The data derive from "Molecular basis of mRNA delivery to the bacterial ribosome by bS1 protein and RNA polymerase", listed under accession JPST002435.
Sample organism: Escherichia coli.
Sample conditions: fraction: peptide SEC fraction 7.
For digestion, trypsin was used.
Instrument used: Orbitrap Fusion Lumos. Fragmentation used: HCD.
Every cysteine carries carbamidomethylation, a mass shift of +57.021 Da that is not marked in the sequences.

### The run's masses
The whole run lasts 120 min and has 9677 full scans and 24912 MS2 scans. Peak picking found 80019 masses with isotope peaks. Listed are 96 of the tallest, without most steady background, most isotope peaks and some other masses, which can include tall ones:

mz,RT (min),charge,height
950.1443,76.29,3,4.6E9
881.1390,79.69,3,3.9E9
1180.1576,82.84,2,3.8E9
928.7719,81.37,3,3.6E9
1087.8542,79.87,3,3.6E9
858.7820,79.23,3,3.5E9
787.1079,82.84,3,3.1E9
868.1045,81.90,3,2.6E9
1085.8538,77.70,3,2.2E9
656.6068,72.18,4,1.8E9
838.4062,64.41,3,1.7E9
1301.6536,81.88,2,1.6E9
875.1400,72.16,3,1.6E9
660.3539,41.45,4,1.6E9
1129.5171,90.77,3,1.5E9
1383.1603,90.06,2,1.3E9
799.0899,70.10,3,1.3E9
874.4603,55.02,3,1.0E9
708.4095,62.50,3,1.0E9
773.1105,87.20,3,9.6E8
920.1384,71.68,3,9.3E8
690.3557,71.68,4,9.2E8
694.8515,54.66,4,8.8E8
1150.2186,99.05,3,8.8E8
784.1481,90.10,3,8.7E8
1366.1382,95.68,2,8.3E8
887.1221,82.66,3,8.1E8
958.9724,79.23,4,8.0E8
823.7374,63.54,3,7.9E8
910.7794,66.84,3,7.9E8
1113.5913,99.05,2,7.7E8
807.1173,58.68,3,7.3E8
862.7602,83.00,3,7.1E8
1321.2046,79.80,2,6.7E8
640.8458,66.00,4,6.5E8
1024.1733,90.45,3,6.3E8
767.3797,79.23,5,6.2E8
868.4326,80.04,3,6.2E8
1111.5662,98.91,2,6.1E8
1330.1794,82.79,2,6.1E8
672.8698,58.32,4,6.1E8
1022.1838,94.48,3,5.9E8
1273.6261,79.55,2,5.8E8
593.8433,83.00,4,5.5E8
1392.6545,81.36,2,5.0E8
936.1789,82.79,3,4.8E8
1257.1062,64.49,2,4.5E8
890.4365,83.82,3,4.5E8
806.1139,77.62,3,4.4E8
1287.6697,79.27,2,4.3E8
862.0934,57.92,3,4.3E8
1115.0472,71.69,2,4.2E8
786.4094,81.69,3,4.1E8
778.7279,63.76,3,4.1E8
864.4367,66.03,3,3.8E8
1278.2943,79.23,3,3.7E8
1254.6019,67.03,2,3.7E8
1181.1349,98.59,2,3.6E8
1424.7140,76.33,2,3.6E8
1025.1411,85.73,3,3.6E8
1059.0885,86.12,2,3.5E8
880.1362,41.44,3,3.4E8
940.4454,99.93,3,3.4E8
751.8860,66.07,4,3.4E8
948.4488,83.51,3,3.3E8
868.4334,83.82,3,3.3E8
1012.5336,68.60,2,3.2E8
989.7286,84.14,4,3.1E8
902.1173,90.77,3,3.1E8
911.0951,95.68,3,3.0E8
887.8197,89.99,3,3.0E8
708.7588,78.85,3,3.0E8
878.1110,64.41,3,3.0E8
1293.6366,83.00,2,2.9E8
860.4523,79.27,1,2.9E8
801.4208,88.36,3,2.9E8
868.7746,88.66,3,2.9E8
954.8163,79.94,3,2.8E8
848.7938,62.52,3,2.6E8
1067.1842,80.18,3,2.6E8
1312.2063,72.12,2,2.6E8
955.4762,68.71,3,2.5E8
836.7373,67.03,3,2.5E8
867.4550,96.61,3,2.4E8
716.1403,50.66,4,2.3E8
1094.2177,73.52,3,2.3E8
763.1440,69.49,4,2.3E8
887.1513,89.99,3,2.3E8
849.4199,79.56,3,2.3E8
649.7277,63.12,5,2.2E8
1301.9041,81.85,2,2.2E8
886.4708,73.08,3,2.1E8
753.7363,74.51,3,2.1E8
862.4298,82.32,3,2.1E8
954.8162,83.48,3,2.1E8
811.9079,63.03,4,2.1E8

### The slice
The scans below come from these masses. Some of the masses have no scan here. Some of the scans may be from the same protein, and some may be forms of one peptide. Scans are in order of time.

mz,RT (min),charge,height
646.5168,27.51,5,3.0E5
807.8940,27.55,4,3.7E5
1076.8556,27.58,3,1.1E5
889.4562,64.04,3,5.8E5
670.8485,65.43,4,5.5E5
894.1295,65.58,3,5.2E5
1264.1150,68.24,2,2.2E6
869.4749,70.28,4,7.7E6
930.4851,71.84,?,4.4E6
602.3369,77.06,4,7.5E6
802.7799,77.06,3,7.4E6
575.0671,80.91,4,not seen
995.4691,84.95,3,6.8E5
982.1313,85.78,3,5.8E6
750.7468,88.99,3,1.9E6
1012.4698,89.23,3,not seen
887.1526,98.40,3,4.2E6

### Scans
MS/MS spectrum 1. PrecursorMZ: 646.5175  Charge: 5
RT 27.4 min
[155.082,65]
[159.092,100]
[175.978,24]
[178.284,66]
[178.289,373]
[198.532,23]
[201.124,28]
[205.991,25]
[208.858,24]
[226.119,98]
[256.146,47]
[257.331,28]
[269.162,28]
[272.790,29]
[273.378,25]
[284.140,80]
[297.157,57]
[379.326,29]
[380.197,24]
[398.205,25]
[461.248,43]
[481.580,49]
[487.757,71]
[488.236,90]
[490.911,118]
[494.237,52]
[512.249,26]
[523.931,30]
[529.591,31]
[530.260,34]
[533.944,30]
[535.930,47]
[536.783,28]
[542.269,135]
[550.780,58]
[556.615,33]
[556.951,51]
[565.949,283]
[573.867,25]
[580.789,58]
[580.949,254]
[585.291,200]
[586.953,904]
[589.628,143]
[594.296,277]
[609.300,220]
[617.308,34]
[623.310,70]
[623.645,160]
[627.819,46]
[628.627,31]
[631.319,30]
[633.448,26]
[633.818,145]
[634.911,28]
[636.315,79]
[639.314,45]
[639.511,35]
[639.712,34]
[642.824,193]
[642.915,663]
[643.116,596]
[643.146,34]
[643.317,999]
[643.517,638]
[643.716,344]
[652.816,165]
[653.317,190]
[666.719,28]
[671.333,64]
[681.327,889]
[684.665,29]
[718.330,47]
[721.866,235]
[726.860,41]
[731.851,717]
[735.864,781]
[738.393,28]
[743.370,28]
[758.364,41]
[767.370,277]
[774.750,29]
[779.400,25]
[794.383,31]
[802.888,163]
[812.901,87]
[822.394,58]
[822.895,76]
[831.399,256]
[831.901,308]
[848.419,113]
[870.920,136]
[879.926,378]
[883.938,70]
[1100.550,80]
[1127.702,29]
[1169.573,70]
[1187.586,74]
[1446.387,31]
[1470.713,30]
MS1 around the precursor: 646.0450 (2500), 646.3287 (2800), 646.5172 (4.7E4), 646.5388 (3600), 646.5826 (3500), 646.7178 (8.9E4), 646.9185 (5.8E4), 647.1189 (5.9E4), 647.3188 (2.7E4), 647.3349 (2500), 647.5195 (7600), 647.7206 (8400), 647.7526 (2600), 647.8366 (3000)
Interpreted peaks: 461.248 is y5, 487.757 is y9²⁺, 580.789 is y11²⁺ +GE, 609.300 is y12²⁺ +G, 652.816 is y13²⁺ +S, 681.327 is y14²⁺ +G, 731.851 is y15²⁺ +T, 488.236 is y15³⁺, 767.370 is y16²⁺ +A, 802.888 is y17²⁺ +A, 831.399 is y18²⁺ +G, 879.926 is y19²⁺ +P, 586.953 is y19³⁺, 718.330 is b6, 494.237 is b9²⁺ +PTA, 1100.550 is b10 +I, 550.780 is b10²⁺, 1187.586 is b11 +S, 594.296 is b11²⁺, 642.824 is b12²⁺ +P, 1470.713 is b13 +W, 735.864 is b13²⁺, 490.911 is b13³⁺, 812.901 is b15²⁺ +PG, 542.269 is b15³⁺, 848.419 is b16²⁺ +A, 565.949 is b16³⁺, 883.938 is b17²⁺ +A, 589.628 is b17³⁺, 623.310 is b18³⁺ +T, 671.333 is b20³⁺ +GS, 758.364 is y16-H2O²⁺, 822.394 is y18-H2O²⁺, 870.920 is y19-H2O²⁺, 1169.573 is b11-H2O, 585.291 is b11-H2O²⁺, 633.818 is b12-H2O²⁺, 726.860 is b13-H2O²⁺, 201.124 is a2, 642.915 is precursor-H2O⁵⁺, 643.116 is precursor-NH3⁵⁺, 155.082 is int. PG, 226.119 is int. PGA, 256.146 is int. PW-CO, 284.140 is int. PW, 297.157 is int. PGAA, 398.205 is int. PGAAT, 159.092 is imm. W, 643.317 is precursor-NH3⁵⁺ M+1, 643.517 is precursor-NH3⁵⁺ M+2, 643.716 is precursor-NH3⁵⁺ M+3, 653.317 is y13²⁺ M+1, 822.895 is y18-H2O²⁺ M+1, 831.901 is y18²⁺ M+1
Putative IDs:
#1 VETHNHPTAISPWPGAATGSGGEIRDEGATGR	0.99
From: Phosphoribosylformylglycinamidine synthase (purL, Q8XA46)

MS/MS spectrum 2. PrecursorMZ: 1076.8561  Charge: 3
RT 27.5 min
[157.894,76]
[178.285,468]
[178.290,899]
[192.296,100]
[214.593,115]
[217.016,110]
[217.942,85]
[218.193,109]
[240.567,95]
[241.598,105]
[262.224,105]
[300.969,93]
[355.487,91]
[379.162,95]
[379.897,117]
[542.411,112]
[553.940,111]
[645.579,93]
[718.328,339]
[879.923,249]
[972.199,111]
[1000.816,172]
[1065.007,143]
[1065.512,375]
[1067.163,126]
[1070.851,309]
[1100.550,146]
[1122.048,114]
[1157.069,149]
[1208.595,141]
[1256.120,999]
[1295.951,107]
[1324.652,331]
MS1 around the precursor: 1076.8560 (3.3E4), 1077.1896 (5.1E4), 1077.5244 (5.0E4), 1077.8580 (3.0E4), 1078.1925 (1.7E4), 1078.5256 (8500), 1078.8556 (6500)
The same neutral mass as scan 1, in a different charge state and at about the same time. Recurring here: that scan's b6, b10 and y19²⁺.
Interpreted peaks: 879.923 is y19²⁺, 1065.007 is y22²⁺ +SPW, 1157.069 is y24²⁺ +AI, 1256.120 is y26²⁺ +PT, 1324.652 is y27²⁺ +H, 1000.816 is y30³⁺ +THN, 718.328 is b6, 1100.550 is b10, 1070.851 is precursor-H2O³⁺
Putative IDs:
#1 VETHNHPTAISPWPGAATGSGGEIRDEGATGR	0.60
#2 none of these	0.40
From: Phosphoribosylformylglycinamidine synthase (purL, Q8XA46), if the peptide is right

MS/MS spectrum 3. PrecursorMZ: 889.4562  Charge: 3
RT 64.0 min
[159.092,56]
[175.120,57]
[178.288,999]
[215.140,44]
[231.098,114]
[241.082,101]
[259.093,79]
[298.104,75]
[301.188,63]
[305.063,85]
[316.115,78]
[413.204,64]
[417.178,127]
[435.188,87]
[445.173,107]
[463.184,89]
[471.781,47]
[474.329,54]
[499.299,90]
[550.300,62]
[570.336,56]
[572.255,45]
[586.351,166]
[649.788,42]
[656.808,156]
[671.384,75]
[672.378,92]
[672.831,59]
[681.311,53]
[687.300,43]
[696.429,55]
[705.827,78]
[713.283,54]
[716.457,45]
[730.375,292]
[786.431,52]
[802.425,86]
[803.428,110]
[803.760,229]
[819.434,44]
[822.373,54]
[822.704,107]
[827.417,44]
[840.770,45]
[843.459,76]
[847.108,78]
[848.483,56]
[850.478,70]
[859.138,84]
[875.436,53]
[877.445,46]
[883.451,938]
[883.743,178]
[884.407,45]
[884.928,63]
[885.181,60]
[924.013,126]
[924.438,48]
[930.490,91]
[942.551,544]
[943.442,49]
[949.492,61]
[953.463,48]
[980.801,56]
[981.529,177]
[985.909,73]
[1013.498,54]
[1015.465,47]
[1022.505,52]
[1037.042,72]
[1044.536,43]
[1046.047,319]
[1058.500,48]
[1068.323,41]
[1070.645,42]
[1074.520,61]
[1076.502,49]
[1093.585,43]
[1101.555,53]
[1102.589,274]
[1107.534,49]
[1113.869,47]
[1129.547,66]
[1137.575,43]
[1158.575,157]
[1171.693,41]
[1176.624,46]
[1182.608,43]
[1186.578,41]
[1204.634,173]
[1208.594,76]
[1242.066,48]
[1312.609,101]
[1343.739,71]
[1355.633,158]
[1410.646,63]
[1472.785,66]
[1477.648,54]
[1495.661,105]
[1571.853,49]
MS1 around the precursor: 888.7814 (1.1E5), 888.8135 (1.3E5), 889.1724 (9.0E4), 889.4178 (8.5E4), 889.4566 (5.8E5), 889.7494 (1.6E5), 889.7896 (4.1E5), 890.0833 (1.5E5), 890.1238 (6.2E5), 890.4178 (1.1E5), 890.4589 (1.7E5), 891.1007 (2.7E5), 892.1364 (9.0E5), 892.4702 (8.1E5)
Interpreted peaks: 474.329 is y4, 716.457 is y6 +LE, 942.551 is y8 +PE, 471.781 is y8²⁺, 1070.645 is y9 +K, 1171.693 is y10 +T, 586.351 is y10²⁺, 1343.739 is y12 +GD, 672.378 is y12²⁺, 1472.785 is y13 +E, 1571.853 is y14 +V, 786.431 is y14²⁺, 850.478 is y15²⁺ +K, 924.013 is y16²⁺ +F, 981.529 is y17²⁺ +D, 1046.047 is y18²⁺ +E, 1102.589 is y19²⁺ +I, 1204.634 is y21²⁺ +GF, 803.428 is y21³⁺, 259.093 is b2 +EE, 316.115 is b3 +G, 463.184 is b4 +F, 1495.661 is b13, 1037.042 is y18-H2O²⁺, 1093.585 is y19-H2O²⁺, 241.082 is b2-H2O, 298.104 is b3-H2O, 445.173 is b4-H2O, 687.300 is b6-H2O, 1477.648 is b13-H2O, 231.098 is a2, 435.188 is a4, 883.451 is precursor-H2O³⁺, 215.140 is int. LT, 803.760 is y21³⁺ M+1
Putative IDs:
#1 EEGFIEDFKVEGDTKPELELTLK	0.99
From: Small ribosomal subunit protein uS8 (rpsH, P0A7W9)

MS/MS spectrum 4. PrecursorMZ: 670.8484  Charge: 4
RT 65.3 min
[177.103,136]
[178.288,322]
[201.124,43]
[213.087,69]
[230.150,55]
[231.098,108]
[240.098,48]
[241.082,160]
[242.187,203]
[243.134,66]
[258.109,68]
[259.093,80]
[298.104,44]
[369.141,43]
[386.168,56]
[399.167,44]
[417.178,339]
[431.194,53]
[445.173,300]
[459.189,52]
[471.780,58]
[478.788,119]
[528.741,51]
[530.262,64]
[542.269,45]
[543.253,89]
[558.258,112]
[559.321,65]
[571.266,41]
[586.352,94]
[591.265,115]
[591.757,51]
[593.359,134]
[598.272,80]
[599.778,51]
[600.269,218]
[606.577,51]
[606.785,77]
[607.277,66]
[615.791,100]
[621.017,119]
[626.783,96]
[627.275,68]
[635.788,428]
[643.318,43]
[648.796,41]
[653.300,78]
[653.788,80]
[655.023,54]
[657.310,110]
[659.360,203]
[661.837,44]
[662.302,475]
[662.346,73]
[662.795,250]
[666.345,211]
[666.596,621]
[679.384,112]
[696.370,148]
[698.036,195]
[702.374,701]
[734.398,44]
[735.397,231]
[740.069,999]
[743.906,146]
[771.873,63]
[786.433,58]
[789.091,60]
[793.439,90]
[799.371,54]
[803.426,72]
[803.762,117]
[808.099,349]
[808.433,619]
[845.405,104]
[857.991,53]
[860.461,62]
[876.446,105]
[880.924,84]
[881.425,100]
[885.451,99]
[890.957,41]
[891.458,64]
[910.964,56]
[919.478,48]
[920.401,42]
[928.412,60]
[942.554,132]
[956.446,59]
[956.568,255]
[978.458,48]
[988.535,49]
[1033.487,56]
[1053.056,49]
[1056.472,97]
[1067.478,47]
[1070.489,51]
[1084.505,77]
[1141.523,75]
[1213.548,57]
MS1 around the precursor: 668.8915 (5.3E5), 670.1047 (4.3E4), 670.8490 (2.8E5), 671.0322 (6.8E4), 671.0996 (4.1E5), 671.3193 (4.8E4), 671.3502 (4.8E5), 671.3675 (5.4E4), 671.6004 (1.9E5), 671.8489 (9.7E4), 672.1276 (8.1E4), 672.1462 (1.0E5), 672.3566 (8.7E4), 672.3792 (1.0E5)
Interpreted peaks: 956.568 is y8, 478.788 is y8²⁺, 593.359 is y10²⁺ +TK, 679.384 is y12²⁺ +GD, 743.906 is y13²⁺ +E, 793.439 is y14²⁺ +V, 621.017 is y16³⁺ +FK, 988.535 is y17²⁺ +D, 659.360 is y17³⁺, 1053.056 is y18²⁺ +E, 702.374 is y18³⁺, 740.069 is y19³⁺ +I, 789.091 is y20³⁺ +F, 808.099 is y21³⁺ +G, 259.093 is b2 +EE, 242.187 is y2-H2O, 586.352 is y5-NH3, 735.397 is y13-NH3²⁺, 241.082 is b2-H2O, 298.104 is b3-H2O, 445.173 is b4-H2O, 558.258 is b5-H2O, 653.300 is b11-H2O²⁺, 231.098 is a2, 666.345 is precursor-H2O⁴⁺, 666.596 is precursor-NH3⁴⁺, 230.150 is int. TK, 243.134 is int. IE, 808.433 is y21³⁺ M+1
Putative IDs:
#1 EEGFIEDFKVEGDTKPE(+14.02)LELTLK	0.40
#2 EEGFIEDFKVEGDTKPELE(+14.02)LTLK	0.30
#3 EEGFIEDFKVEGD(+14.02)TKPELELTLK	0.05
#4 EEGFIEDFKVEGDTK(+14.02)PELELTLK	0.05
#5 none of these	0.20
These differ only in where the modification sits.
From: Small ribosomal subunit protein uS8 (rpsH, P0A7W9)

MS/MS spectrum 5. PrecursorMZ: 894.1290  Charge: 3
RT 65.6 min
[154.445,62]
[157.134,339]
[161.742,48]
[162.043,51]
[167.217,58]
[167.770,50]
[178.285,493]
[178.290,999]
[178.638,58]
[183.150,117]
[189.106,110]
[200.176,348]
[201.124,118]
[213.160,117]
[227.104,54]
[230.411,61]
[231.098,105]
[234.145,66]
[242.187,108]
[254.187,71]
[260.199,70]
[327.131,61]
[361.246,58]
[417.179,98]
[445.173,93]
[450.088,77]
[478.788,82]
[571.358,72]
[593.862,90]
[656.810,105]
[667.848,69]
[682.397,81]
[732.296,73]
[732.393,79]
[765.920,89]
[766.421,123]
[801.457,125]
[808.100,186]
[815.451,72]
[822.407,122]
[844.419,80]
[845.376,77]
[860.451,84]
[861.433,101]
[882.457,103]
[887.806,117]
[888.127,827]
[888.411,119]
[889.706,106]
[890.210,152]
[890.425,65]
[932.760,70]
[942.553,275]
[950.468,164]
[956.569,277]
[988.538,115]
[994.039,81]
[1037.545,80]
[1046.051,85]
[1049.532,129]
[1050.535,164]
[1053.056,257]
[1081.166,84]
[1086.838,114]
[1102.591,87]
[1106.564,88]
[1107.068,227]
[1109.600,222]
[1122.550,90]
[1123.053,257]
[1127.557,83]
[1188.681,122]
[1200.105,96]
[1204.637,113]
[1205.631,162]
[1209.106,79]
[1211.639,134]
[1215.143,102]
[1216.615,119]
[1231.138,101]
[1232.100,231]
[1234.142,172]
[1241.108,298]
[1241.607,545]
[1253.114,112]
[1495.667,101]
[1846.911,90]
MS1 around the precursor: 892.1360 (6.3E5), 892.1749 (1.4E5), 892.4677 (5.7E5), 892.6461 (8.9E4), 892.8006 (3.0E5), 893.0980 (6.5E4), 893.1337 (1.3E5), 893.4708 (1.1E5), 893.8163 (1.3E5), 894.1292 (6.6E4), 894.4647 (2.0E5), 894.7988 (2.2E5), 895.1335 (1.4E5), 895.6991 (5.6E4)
Interpreted peaks: 260.199 is y2 +LK, 361.246 is y3 +T, 956.569 is y8, 478.788 is y8²⁺, 988.538 is y17²⁺, 1053.056 is y18²⁺ +E, 1109.600 is y19²⁺ +I, 1211.639 is y21²⁺ +GF, 808.100 is y21³⁺, 1495.667 is b13, 242.187 is y2-H2O, 445.173 is b4-H2O, 231.098 is a2, 888.127 is precursor-H2O³⁺
Putative IDs:
#1 EEGFIEDFKVEGDTKPELE(+14.02)LTLK	0.20
#2 EEGFIEDFKVEGDTKPE(+14.02)LELTLK	0.20
#3 none of these	0.60
These differ only in where the modification sits.
From: Small ribosomal subunit protein uS8 (rpsH, P0A7W9), if the peptide is right

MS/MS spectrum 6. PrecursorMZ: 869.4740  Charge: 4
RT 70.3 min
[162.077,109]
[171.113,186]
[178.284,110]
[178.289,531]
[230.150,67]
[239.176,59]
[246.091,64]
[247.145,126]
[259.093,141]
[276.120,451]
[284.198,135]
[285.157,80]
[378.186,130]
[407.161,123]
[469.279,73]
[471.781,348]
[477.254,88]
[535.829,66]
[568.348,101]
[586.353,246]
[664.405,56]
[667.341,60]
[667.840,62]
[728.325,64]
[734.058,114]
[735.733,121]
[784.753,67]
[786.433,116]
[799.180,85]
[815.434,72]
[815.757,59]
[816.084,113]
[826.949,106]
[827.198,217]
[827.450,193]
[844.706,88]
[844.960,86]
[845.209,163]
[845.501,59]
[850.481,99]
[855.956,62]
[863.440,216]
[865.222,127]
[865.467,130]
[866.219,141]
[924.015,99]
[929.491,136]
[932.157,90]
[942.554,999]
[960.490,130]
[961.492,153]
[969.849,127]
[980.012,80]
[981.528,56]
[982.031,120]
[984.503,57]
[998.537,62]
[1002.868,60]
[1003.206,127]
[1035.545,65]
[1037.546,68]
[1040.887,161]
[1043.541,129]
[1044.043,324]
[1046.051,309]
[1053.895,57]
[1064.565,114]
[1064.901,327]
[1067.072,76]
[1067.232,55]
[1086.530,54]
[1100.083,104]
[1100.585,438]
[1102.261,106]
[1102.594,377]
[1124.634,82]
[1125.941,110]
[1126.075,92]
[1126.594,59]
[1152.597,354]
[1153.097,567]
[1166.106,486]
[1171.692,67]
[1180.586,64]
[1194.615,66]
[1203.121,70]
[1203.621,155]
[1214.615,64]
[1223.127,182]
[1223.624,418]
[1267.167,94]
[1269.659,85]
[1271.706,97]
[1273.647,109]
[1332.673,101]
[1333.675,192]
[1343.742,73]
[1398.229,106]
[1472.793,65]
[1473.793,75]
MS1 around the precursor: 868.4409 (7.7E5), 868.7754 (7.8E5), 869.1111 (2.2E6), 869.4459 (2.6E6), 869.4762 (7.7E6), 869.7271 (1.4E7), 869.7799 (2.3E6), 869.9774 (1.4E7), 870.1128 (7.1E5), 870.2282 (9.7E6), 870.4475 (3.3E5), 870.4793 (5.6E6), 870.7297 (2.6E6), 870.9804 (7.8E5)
Compared with scan 3, the neutral mass is about 808.52 Da heavier. The peaks in common include that scan's y12, y13, y14²⁺, y15²⁺, y16²⁺, y17²⁺, y18²⁺ and y19²⁺. Moved by the same mass: scan 3's b3 to 1124.634 (b11 here), b4 to 1271.706 (b12 here).
Interpreted peaks: 845.501 is y7, 942.554 is y8 +P, 471.781 is y8²⁺, 535.829 is y9²⁺ +K, 1171.692 is y10 +T, 586.353 is y10²⁺, 1343.742 is y12 +GD, 1472.793 is y13 +E, 786.433 is y14²⁺ +V, 850.481 is y15²⁺ +K, 924.015 is y16²⁺ +F, 981.528 is y17²⁺ +D, 1046.051 is y18²⁺ +E, 1102.594 is y19²⁺ +I, 1333.675 is y23²⁺, 932.157 is y24³⁺ +K, 969.849 is y25³⁺ +L, 1002.868 is y26³⁺ +V, 1040.887 is y27³⁺ +N, 1064.565 is y28³⁺ +A, 1102.261 is y29³⁺ +I, 826.949 is y29⁴⁺, 1125.941 is y30³⁺ +A, 844.706 is y30⁴⁺, 171.113 is b2 +VA, 284.198 is b3 +I, 469.279 is b5 +AN, 568.348 is b6 +V, 1124.634 is b11, 1271.706 is b12 +F, 1152.597 is b21²⁺, 1203.121 is b22²⁺ +T, 1267.167 is b23²⁺ +K, 1037.546 is y18-NH3²⁺, 664.405 is b7-NH3, 1194.615 is b22-NH3²⁺, 865.222 is precursor-NH3⁴⁺, 285.157 is int. ANV, 827.198 is y29⁴⁺ M+1, 827.450 is y29⁴⁺ M+2, 844.960 is y30⁴⁺ M+1, 845.209 is y30⁴⁺ M+2, 865.467 is precursor-NH3⁴⁺ M+1, 982.031 is y17²⁺ M+1, 1003.206 is y26³⁺ M+1, 1064.901 is y28³⁺ M+1, 1153.097 is b21²⁺ M+1, 1203.621 is b22²⁺ M+1, 1473.793 is y13 M+1
Putative IDs:
#1 VAIANVLKEEGFIEDFKVEGDTKPELELTLK	0.99
From: Small ribosomal subunit protein uS8 (rpsH, P0A7W9)

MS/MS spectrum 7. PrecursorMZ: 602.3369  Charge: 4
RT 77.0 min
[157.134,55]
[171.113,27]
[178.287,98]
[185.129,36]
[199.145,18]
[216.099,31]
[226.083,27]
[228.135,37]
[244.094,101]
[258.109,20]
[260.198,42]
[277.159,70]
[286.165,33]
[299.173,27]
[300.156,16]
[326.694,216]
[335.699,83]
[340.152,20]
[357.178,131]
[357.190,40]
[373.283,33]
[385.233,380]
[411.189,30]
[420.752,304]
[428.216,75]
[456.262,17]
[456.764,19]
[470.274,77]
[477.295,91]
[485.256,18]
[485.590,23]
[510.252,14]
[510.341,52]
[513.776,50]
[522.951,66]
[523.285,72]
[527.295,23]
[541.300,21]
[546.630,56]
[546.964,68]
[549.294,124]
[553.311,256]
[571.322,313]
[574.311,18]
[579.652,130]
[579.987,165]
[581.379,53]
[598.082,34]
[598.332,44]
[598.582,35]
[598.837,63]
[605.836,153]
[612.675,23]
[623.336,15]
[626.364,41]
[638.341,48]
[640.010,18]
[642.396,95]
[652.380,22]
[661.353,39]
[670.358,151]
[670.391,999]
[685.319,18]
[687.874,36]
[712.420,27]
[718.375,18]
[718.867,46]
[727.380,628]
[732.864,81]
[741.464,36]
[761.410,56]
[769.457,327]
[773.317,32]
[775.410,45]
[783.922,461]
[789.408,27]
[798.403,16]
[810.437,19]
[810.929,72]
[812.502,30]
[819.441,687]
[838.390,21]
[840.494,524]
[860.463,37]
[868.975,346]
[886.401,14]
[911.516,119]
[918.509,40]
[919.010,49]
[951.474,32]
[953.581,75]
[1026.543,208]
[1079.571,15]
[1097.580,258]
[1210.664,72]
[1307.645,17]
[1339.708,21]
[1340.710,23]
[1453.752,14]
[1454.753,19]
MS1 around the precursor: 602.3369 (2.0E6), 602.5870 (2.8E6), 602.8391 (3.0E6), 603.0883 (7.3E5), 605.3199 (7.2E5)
Interpreted peaks: 260.198 is y2 +LK, 373.283 is y3 +L, 510.341 is y4 +H, 581.379 is y5 +A, 712.420 is y6 +M, 911.516 is y9 +AAG, 456.262 is y9²⁺, 1026.543 is y10 +D, 513.776 is y10²⁺, 1097.580 is y11 +A, 549.294 is y11²⁺, 1210.664 is y12 +L, 605.836 is y12²⁺, 1339.708 is y13 +E, 670.358 is y13²⁺, 1453.752 is y14 +N, 727.380 is y14²⁺, 485.256 is y14³⁺, 522.951 is y15³⁺ +I, 546.630 is y16³⁺ +A, 868.975 is y17²⁺ +V, 579.652 is y17³⁺, 918.509 is y18²⁺ +V, 612.675 is y18³⁺, 357.190 is b3 +RAE, 470.274 is b4 +I, 571.322 is b5 +T, 286.165 is b5²⁺, 670.391 is b6 +V, 335.699 is b6²⁺, 769.457 is b7 +V, 385.233 is b7²⁺, 840.494 is b8 +A, 420.752 is b8²⁺, 953.581 is b9 +I, 477.295 is b9²⁺, 598.837 is b11²⁺ +NE, 1079.571 is y11-H2O, 661.353 is y13-H2O²⁺, 718.375 is y14-H2O²⁺, 718.867 is y14-NH3²⁺, 860.463 is y17-NH3²⁺, 553.311 is b5-H2O, 277.159 is b5-H2O²⁺, 652.380 is b6-H2O, 326.694 is b6-H2O²⁺, 775.410 is b15-NH3²⁺, 810.437 is b16-H2O²⁺, 810.929 is b16-NH3²⁺, 642.396 is a6, 741.464 is a7, 812.502 is a8, 598.082 is precursor-NH3⁴⁺, 157.134 is int. AI-CO, 171.113 is int. VA, 185.129 is int. AI, 199.145 is int. VV, 216.099 is int. NE-CO, 226.083 is int. NE-H2O, 228.135 is int. IN, 244.094 is int. NE, 258.109 is int. ADA, 299.173 is int. AIN, 300.156 is int. LAD, 357.178 is int. INE, 428.216 is int. AINE, 456.764 is y9²⁺ M+1, 485.590 is y14³⁺ M+1, 523.285 is y15³⁺ M+1, 546.964 is y16³⁺ M+1, 579.987 is y17³⁺ M+1, 598.332 is precursor-NH3⁴⁺ M+1, 598.582 is precursor-NH3⁴⁺ M+2, 919.010 is y18²⁺ M+1, 1340.710 is y13 M+1, 1454.753 is y14 M+1
Putative IDs:
#1 RAEITVVAINELADAAGMAHLLK	0.99
From: D-erythrose-4-phosphate dehydrogenase (epd, P0A9B8)

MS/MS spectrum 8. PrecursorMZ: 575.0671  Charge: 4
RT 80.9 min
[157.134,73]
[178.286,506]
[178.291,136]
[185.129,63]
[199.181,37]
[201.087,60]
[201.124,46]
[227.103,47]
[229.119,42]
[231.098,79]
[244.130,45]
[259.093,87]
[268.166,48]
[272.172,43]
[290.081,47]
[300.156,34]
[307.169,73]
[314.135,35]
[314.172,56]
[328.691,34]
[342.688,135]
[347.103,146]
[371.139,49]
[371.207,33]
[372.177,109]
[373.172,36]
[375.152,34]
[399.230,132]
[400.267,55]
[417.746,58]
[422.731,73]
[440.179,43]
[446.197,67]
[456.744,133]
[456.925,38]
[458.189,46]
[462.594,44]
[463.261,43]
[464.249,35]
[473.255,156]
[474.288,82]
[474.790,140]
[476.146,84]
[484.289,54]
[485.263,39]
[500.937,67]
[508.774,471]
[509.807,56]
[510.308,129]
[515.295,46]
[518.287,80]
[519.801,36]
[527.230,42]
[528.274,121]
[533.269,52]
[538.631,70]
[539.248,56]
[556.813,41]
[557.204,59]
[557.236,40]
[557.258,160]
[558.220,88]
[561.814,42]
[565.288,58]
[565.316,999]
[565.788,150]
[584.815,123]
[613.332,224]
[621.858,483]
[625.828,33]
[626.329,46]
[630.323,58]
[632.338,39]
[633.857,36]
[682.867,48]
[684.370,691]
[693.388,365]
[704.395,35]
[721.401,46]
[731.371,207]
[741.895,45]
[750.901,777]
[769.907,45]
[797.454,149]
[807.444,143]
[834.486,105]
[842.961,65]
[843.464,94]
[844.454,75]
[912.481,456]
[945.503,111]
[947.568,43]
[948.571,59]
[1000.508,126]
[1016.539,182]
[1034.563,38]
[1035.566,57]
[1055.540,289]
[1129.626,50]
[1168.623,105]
Interpreted peaks: 272.172 is y2 +PR, 400.267 is y3 +K, 515.295 is y4 +D, 630.323 is y5 +D, 731.371 is y6 +T, 844.454 is y7 +L, 422.731 is y7²⁺, 945.503 is y8 +T, 473.255 is y8²⁺, 1016.539 is y9 +A, 508.774 is y9²⁺, 1129.626 is y10 +L, 565.316 is y10²⁺, 621.858 is y11²⁺ +L, 693.388 is y12²⁺ +E(+14.02), 462.594 is y12³⁺, 750.901 is y13²⁺ +D, 500.937 is y13³⁺, 807.444 is y14²⁺ +L, 538.631 is y14³⁺, 842.961 is y15²⁺ +A, 371.207 is b3 +VRD, 484.289 is b4 +I, 613.332 is b5 +E, 307.169 is b5²⁺, 684.370 is b6 +A, 342.688 is b6²⁺, 797.454 is b7 +L, 399.230 is b7²⁺, 912.481 is b8 +D, 456.744 is b8²⁺, 1055.540 is b9 +E(+14.02), 528.274 is b9²⁺, 1168.623 is b10 +L, 584.815 is b10²⁺, 464.249 is y8-H2O²⁺, 741.895 is y13-H2O²⁺, 157.134 is int. AL-CO, 185.129 is int. AL, 201.087 is int. EA, 201.124 is int. DI-CO, 229.119 is int. DI, 231.098 is int. DE(+14.02)-CO, 244.130 is int. DK, 259.093 is int. DE(+14.02), 300.156 is int. ALD, 314.172 is int. IEA, 372.177 is int. LDE(+14.02), 485.263 is int. LDE(+14.02)L, 843.464 is y15²⁺ M+1
Putative IDs:
#1 VRDIEALDE(+14.02)LLATLTDDKPR	0.90
From: 7-carboxy-7-deazaguanine synthase (queE, P64555)

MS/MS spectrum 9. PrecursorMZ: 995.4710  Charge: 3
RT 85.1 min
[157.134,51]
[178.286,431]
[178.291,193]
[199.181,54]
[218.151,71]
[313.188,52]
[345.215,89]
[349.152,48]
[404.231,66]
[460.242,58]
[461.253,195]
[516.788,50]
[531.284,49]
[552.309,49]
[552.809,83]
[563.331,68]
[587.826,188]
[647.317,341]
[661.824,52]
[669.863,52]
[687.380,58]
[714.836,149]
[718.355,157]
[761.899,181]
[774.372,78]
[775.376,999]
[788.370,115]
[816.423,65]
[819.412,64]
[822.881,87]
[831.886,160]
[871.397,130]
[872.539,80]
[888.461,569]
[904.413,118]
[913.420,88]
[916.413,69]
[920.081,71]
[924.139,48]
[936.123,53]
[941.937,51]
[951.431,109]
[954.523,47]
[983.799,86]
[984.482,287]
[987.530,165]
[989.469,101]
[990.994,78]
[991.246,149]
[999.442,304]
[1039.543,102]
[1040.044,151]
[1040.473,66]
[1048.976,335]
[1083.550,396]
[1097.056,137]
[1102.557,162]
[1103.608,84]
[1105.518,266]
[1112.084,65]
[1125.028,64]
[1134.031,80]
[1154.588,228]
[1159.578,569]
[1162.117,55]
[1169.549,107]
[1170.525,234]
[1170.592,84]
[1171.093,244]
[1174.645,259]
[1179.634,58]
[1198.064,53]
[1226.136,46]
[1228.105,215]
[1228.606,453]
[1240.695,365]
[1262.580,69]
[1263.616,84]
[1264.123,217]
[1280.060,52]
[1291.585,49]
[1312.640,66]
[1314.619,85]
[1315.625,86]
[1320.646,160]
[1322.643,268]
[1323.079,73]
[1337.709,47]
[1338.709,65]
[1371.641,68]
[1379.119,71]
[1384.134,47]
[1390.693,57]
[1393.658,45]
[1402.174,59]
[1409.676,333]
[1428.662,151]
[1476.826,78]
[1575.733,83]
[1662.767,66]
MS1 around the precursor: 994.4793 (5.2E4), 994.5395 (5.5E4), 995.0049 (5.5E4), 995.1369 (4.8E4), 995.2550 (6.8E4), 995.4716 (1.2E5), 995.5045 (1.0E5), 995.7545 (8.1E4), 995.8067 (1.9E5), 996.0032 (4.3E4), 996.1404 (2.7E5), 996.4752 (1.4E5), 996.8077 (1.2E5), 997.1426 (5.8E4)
Interpreted peaks: 218.151 is y2 +AK, 404.231 is y3 +W, 461.253 is y4 +G, 647.317 is y6 +GE, 718.355 is y7 +A, 775.376 is y8 +G, 888.461 is y9 +L, 987.530 is y10 +V, 1102.557 is y11 +D, 1159.578 is y12 +G, 1322.643 is y13 +Y, 661.824 is y13²⁺, 1409.676 is y14 +S, 951.431 is y19²⁺, 871.397 is b8, 984.482 is b9 +L, 1083.550 is b10 +V, 1154.588 is b11 +A, 1314.619 is b12 +C, 1371.641 is b13 +G, 1428.662 is b14 +G, 714.836 is b14²⁺, 1575.733 is b15 +F, 788.370 is b15²⁺, 1662.767 is b16 +S, 831.886 is b16²⁺, 913.420 is b17²⁺ +Y, 941.937 is b18²⁺ +G, 999.442 is b19²⁺ +D, 1048.976 is b20²⁺ +V, 1105.518 is b21²⁺ +L, 1134.031 is b22²⁺ +G, 1169.549 is b23²⁺ +A, 1198.064 is b24²⁺ +G, 1262.580 is b25²⁺ +E, 1384.134 is b27²⁺ +GW, 822.881 is b16-H2O²⁺, 904.413 is b17-H2O²⁺, 1125.028 is b22-H2O²⁺, 989.469 is precursor-H2O³⁺, 349.152 is int. GGFS, 1315.625 is b12 M+1
Putative IDs:
#1 TGLEDFHALVACGGFSYGDVLGAGEGWAK	0.99
From: Phosphoribosylformylglycinamidine synthase (purL, Q8XA46)
Likely co-fragmented peptide: AIQLHPLVCAAYNADFDGDQMAVHVPLTLEAQLEAR/4 at m/z 995.00, with 313.188 is b3, 563.331 is b5, 687.380 is y6, 816.423 is y7, 872.539 is b8, 1103.608 is b10, 1174.645 is b11, 1240.695 is y11, 1337.709 is b12, 1476.826 is y13

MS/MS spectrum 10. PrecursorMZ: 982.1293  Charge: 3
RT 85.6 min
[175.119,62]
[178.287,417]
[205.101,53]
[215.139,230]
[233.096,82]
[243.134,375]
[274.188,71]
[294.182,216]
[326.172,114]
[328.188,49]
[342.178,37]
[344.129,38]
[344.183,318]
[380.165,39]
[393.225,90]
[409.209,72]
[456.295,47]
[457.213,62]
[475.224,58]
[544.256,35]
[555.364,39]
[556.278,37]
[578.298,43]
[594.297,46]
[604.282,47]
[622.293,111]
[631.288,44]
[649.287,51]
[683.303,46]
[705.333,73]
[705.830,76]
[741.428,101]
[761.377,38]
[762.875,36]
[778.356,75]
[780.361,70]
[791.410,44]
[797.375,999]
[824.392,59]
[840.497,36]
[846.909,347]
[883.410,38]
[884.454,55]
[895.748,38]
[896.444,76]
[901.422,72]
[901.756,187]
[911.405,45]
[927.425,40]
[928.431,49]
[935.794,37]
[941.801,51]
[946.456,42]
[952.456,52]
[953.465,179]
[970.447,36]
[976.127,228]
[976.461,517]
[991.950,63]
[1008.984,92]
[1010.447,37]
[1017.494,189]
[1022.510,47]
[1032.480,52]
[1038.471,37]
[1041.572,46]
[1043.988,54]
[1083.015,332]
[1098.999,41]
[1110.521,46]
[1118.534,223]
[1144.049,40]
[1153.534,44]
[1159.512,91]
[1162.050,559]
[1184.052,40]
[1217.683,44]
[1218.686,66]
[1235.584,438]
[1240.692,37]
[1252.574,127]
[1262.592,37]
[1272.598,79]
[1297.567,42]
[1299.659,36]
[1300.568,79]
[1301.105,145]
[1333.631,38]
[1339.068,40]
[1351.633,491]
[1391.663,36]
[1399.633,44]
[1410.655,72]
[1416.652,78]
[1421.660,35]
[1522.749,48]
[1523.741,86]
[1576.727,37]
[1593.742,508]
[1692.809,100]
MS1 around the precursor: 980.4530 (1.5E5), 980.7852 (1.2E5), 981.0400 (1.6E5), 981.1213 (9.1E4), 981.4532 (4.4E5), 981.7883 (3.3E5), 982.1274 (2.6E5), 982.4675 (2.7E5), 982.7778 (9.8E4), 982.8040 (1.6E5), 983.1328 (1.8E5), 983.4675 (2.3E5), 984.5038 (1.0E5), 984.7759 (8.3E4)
Interpreted peaks: 294.182 is y2 +FK, 409.209 is y3 +D, 556.278 is y4 +F, 884.454 is y7 +TNL, 1159.512 is y9 +CD, 1272.598 is y10 +L, 705.333 is y11²⁺ +H, 1593.742 is y13 +PS, 797.375 is y13²⁺, 1692.809 is y14 +V, 846.909 is y14²⁺, 896.444 is y15²⁺ +V, 953.465 is y16²⁺ +N, 1017.494 is y17²⁺ +Q, 1083.015 is y18²⁺ +M, 1118.534 is y19²⁺ +A, 1162.050 is y20²⁺ +S, 1235.584 is y21²⁺ +F, 1301.105 is y22²⁺ +M, 901.422 is y23³⁺ +T, 243.134 is b2 +IE, 344.183 is b3 +T, 475.224 is b4 +M, 622.293 is b5 +F, 780.361 is b7 +SA, 911.405 is b8 +M, 1252.574 is b11 +QNV, 1351.633 is b12 +V, 1399.633 is b24²⁺, 1576.727 is y13-NH3, 1008.984 is y17-NH3²⁺, 1153.534 is y20-NH3²⁺, 326.172 is b3-H2O, 457.213 is b4-H2O, 604.282 is b5-H2O, 1333.631 is b12-H2O, 215.139 is a2, 594.297 is a5, 883.410 is a8, 976.127 is precursor-H2O³⁺, 976.461 is precursor-NH3³⁺, 205.101 is int. TM-CO, 233.096 is int. TM, 342.178 is int. QNV, 380.165 is int. TMF, 705.830 is y11²⁺ M+1, 901.756 is y23³⁺ M+1
Putative IDs:
#1 IETMFSAMQNVVPSHLCDTNLFDFK	0.99
From: tRNA-cytidine(32) 2-sulfurtransferase (ttcA, Q8X8Q5)

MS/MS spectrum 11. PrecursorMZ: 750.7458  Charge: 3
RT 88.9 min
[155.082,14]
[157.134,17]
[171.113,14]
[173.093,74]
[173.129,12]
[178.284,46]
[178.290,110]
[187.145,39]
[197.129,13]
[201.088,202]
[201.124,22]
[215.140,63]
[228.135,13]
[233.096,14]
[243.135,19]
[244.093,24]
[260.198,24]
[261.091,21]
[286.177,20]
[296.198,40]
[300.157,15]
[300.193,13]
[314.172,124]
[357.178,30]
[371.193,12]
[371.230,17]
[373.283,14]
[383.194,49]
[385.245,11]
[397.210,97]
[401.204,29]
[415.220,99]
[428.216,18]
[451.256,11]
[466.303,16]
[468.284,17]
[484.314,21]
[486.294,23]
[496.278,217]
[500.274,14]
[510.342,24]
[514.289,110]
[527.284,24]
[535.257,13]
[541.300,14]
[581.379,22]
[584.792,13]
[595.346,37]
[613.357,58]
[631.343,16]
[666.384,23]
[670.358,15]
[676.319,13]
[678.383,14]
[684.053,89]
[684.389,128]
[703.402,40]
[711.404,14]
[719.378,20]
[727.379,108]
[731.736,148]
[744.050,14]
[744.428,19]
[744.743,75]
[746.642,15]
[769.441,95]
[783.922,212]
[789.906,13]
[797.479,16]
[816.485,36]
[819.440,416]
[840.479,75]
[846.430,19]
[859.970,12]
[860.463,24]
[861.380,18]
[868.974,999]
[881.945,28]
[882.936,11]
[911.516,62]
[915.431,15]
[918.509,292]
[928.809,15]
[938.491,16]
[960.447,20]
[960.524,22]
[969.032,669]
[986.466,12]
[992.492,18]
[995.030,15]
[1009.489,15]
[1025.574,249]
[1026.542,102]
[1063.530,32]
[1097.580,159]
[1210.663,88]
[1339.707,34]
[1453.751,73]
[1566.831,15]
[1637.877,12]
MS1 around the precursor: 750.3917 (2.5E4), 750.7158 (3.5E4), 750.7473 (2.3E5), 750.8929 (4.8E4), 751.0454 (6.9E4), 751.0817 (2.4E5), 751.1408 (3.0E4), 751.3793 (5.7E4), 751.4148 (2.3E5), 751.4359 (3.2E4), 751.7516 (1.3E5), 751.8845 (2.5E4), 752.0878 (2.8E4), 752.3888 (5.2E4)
Relative to scan 7, this peptide measures about 156.10 Da lighter. The peaks in common include scan 7's y10, y11, y12, y13²⁺, y14, y14²⁺, y17²⁺ and y18²⁺. Shifted by that mass: that scan's b3 to 201.088 (b2 here), b4 to 314.172 (b3 here), b5 to 415.220 (b4 here), b6 to 514.289 (b5 here), b7 to 613.357 (b6 here).
Interpreted peaks: 260.198 is y2 +LK, 373.283 is y3 +L, 187.145 is y3²⁺, 510.342 is y4 +H, 581.379 is y5 +A, 769.441 is y7 +GM, 840.479 is y8 +A, 1026.542 is y10 +DA, 1097.580 is y11 +A, 1210.663 is y12 +L, 670.358 is y13²⁺ +E, 1453.751 is y14 +N, 727.379 is y14²⁺, 1566.831 is y15 +I, 783.922 is y15²⁺, 1637.877 is y16 +A, 819.440 is y16²⁺, 868.974 is y17²⁺ +V, 918.509 is y18²⁺ +V, 969.032 is y19²⁺ +T, 1025.574 is y20²⁺ +I, 684.053 is y20³⁺, 201.088 is b2 +AE, 314.172 is b3 +I, 415.220 is b4 +T, 514.289 is b5 +V, 613.357 is b6 +V, 684.389 is b7 +A, 797.479 is b8 +I, 911.516 is b9 +N, 1339.707 is b13, 859.970 is y17-H2O²⁺, 860.463 is y17-NH3²⁺, 960.524 is y19-NH3²⁺, 397.210 is b4-H2O, 496.278 is b5-H2O, 595.346 is b6-H2O, 666.384 is b7-H2O, 173.093 is a2, 286.177 is a3, 486.294 is a5, 744.743 is precursor-H2O³⁺, 171.113 is int. VA, 173.129 is int. TV-CO, 197.129 is int. IT-H2O, 201.124 is int. TV, 215.140 is int. IT, 228.135 is int. IN, 243.135 is int. EI, 244.093 is int. NE, 300.157 is int. LAD, 300.193 is int. TVV, 357.178 is int. INE, 371.193 is int. LADA, 371.230 is int. TVVA, 428.216 is int. AINE
Putative IDs:
#1 AEITVVAINELADAAGMAHLLK	0.99
From: D-erythrose-4-phosphate dehydrogenase (epd, P0A9B8)

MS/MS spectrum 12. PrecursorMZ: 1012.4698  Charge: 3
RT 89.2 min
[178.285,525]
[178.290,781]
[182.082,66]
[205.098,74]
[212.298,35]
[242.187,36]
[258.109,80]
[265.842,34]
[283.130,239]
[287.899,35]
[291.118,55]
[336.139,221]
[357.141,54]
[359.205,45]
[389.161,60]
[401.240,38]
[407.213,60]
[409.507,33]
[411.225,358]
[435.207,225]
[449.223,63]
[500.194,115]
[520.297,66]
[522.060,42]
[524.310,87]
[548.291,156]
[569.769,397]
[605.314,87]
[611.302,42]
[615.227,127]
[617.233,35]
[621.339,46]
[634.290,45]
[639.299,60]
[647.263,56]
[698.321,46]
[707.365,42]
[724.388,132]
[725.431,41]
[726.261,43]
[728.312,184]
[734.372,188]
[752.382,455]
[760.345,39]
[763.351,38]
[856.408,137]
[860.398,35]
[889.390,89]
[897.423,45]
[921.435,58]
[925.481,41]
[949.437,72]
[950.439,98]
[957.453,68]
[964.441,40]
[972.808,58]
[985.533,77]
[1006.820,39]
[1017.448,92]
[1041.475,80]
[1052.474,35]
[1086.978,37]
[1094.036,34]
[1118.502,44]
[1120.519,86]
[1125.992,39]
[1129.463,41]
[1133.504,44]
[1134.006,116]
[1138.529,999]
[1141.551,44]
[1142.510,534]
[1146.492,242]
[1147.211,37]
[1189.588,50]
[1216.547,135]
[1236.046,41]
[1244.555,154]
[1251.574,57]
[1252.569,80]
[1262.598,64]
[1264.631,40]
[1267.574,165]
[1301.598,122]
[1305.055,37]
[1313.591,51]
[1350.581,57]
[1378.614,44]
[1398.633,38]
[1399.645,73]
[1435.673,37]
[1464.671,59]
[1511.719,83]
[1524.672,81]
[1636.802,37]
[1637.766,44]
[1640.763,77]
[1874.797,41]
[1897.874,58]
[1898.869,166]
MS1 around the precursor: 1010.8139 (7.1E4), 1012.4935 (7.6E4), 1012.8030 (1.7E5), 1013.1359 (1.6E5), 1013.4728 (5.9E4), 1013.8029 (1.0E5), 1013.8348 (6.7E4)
Interpreted peaks: 182.082 is y1 +Y, 283.130 is y2 +T, 411.225 is y3 +K, 524.310 is y4 +I, 897.423 is y7 +DEE, 1041.475 is y9 +GS, 1138.529 is y10 +P, 569.769 is y10²⁺, 1267.574 is y11 +E, 634.290 is y11²⁺, 698.321 is y12²⁺ +Q, 1524.672 is y13 +E, 1637.766 is y14 +L, 1142.510 is y19²⁺, 1244.555 is y21²⁺ +GF, 205.098 is b2 +GF, 336.139 is b3 +M, 435.207 is b4 +V, 548.291 is b5 +L, 605.314 is b6 +G, 752.382 is b7 +F, 1251.574 is b11, 1398.633 is b12 +F, 1511.719 is b13 +L, 1640.763 is b14 +E, 1897.874 is b16 +QE, 1120.519 is y10-H2O, 1378.614 is y12-NH3, 1133.504 is y19-H2O²⁺, 1134.006 is y19-NH3²⁺, 1236.046 is y21-NH3²⁺, 734.372 is b7-H2O, 407.213 is a4, 520.297 is a5, 724.388 is a7, 242.187 is int. IK, 258.109 is int. EQ, 357.141 is int. PGSD, 500.194 is int. PCNQ, 615.227 is int. PGSDEE, 647.263 is int. PCNQF, 760.345 is int. PCNQFL, 1252.569 is b11 M+1
Putative IDs:
#1 GFMVLGFPCNQFLEQEPGSDEEIKTY	0.99
From: Thioredoxin/glutathione peroxidase BtuE (btuE, P06610)

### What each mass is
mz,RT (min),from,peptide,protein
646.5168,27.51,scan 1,VETHNHPTAISPWPGAATGSGGEIRDEGATGR,purL
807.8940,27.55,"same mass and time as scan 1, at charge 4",VETHNHPTAISPWPGAATGSGGEIRDEGATGR,purL
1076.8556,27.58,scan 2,VETHNHPTAISPWPGAATGSGGEIRDEGATGR (uncertain),"purL, if the peptide is right"
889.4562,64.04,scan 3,EEGFIEDFKVEGDTKPELELTLK,rpsH
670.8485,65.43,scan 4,EEGFIEDFKVEGDTKPE(+14.02)LELTLK (site uncertain),rpsH
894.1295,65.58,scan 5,EEGFIEDFKVEGDTKPELE(+14.02)LTLK (only a guess),"rpsH, if the peptide is right"
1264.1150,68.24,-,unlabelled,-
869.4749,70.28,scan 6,VAIANVLKEEGFIEDFKVEGDTKPELELTLK,rpsH
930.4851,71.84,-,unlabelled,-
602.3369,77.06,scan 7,RAEITVVAINELADAAGMAHLLK,epd
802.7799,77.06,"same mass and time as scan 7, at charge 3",RAEITVVAINELADAAGMAHLLK,epd
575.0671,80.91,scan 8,VRDIEALDE(+14.02)LLATLTDDKPR,queE
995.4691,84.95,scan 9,TGLEDFHALVACGGFSYGDVLGAGEGWAK,purL
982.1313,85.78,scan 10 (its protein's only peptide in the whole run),IETMFSAMQNVVPSHLCDTNLFDFK,ttcA (rests on one peptide)
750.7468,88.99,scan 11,AEITVVAINELADAAGMAHLLK,epd
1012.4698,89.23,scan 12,GFMVLGFPCNQFLEQEPGSDEEIKTY,btuE
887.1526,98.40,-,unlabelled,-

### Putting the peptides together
- Scans 1 and 9: 2 peptides of Phosphoribosylformylglycinamidine synthase (purL, Q8XA46). These scans cover residues 293-324 and 1080-1108 of its 1295 residues. Scan 2 may belong here too.
- Scans 3, 4 and 6: 2 peptides of Small ribosomal subunit protein uS8 (rpsH, P0A7W9). These scans cover residues 34-64 of its 130 residues. Scan 5 may belong here too.
- Scans 7 and 11: 2 peptides of D-erythrose-4-phosphate dehydrogenase (epd, P0A9B8). These scans cover residues 27-49 of its 339 residues.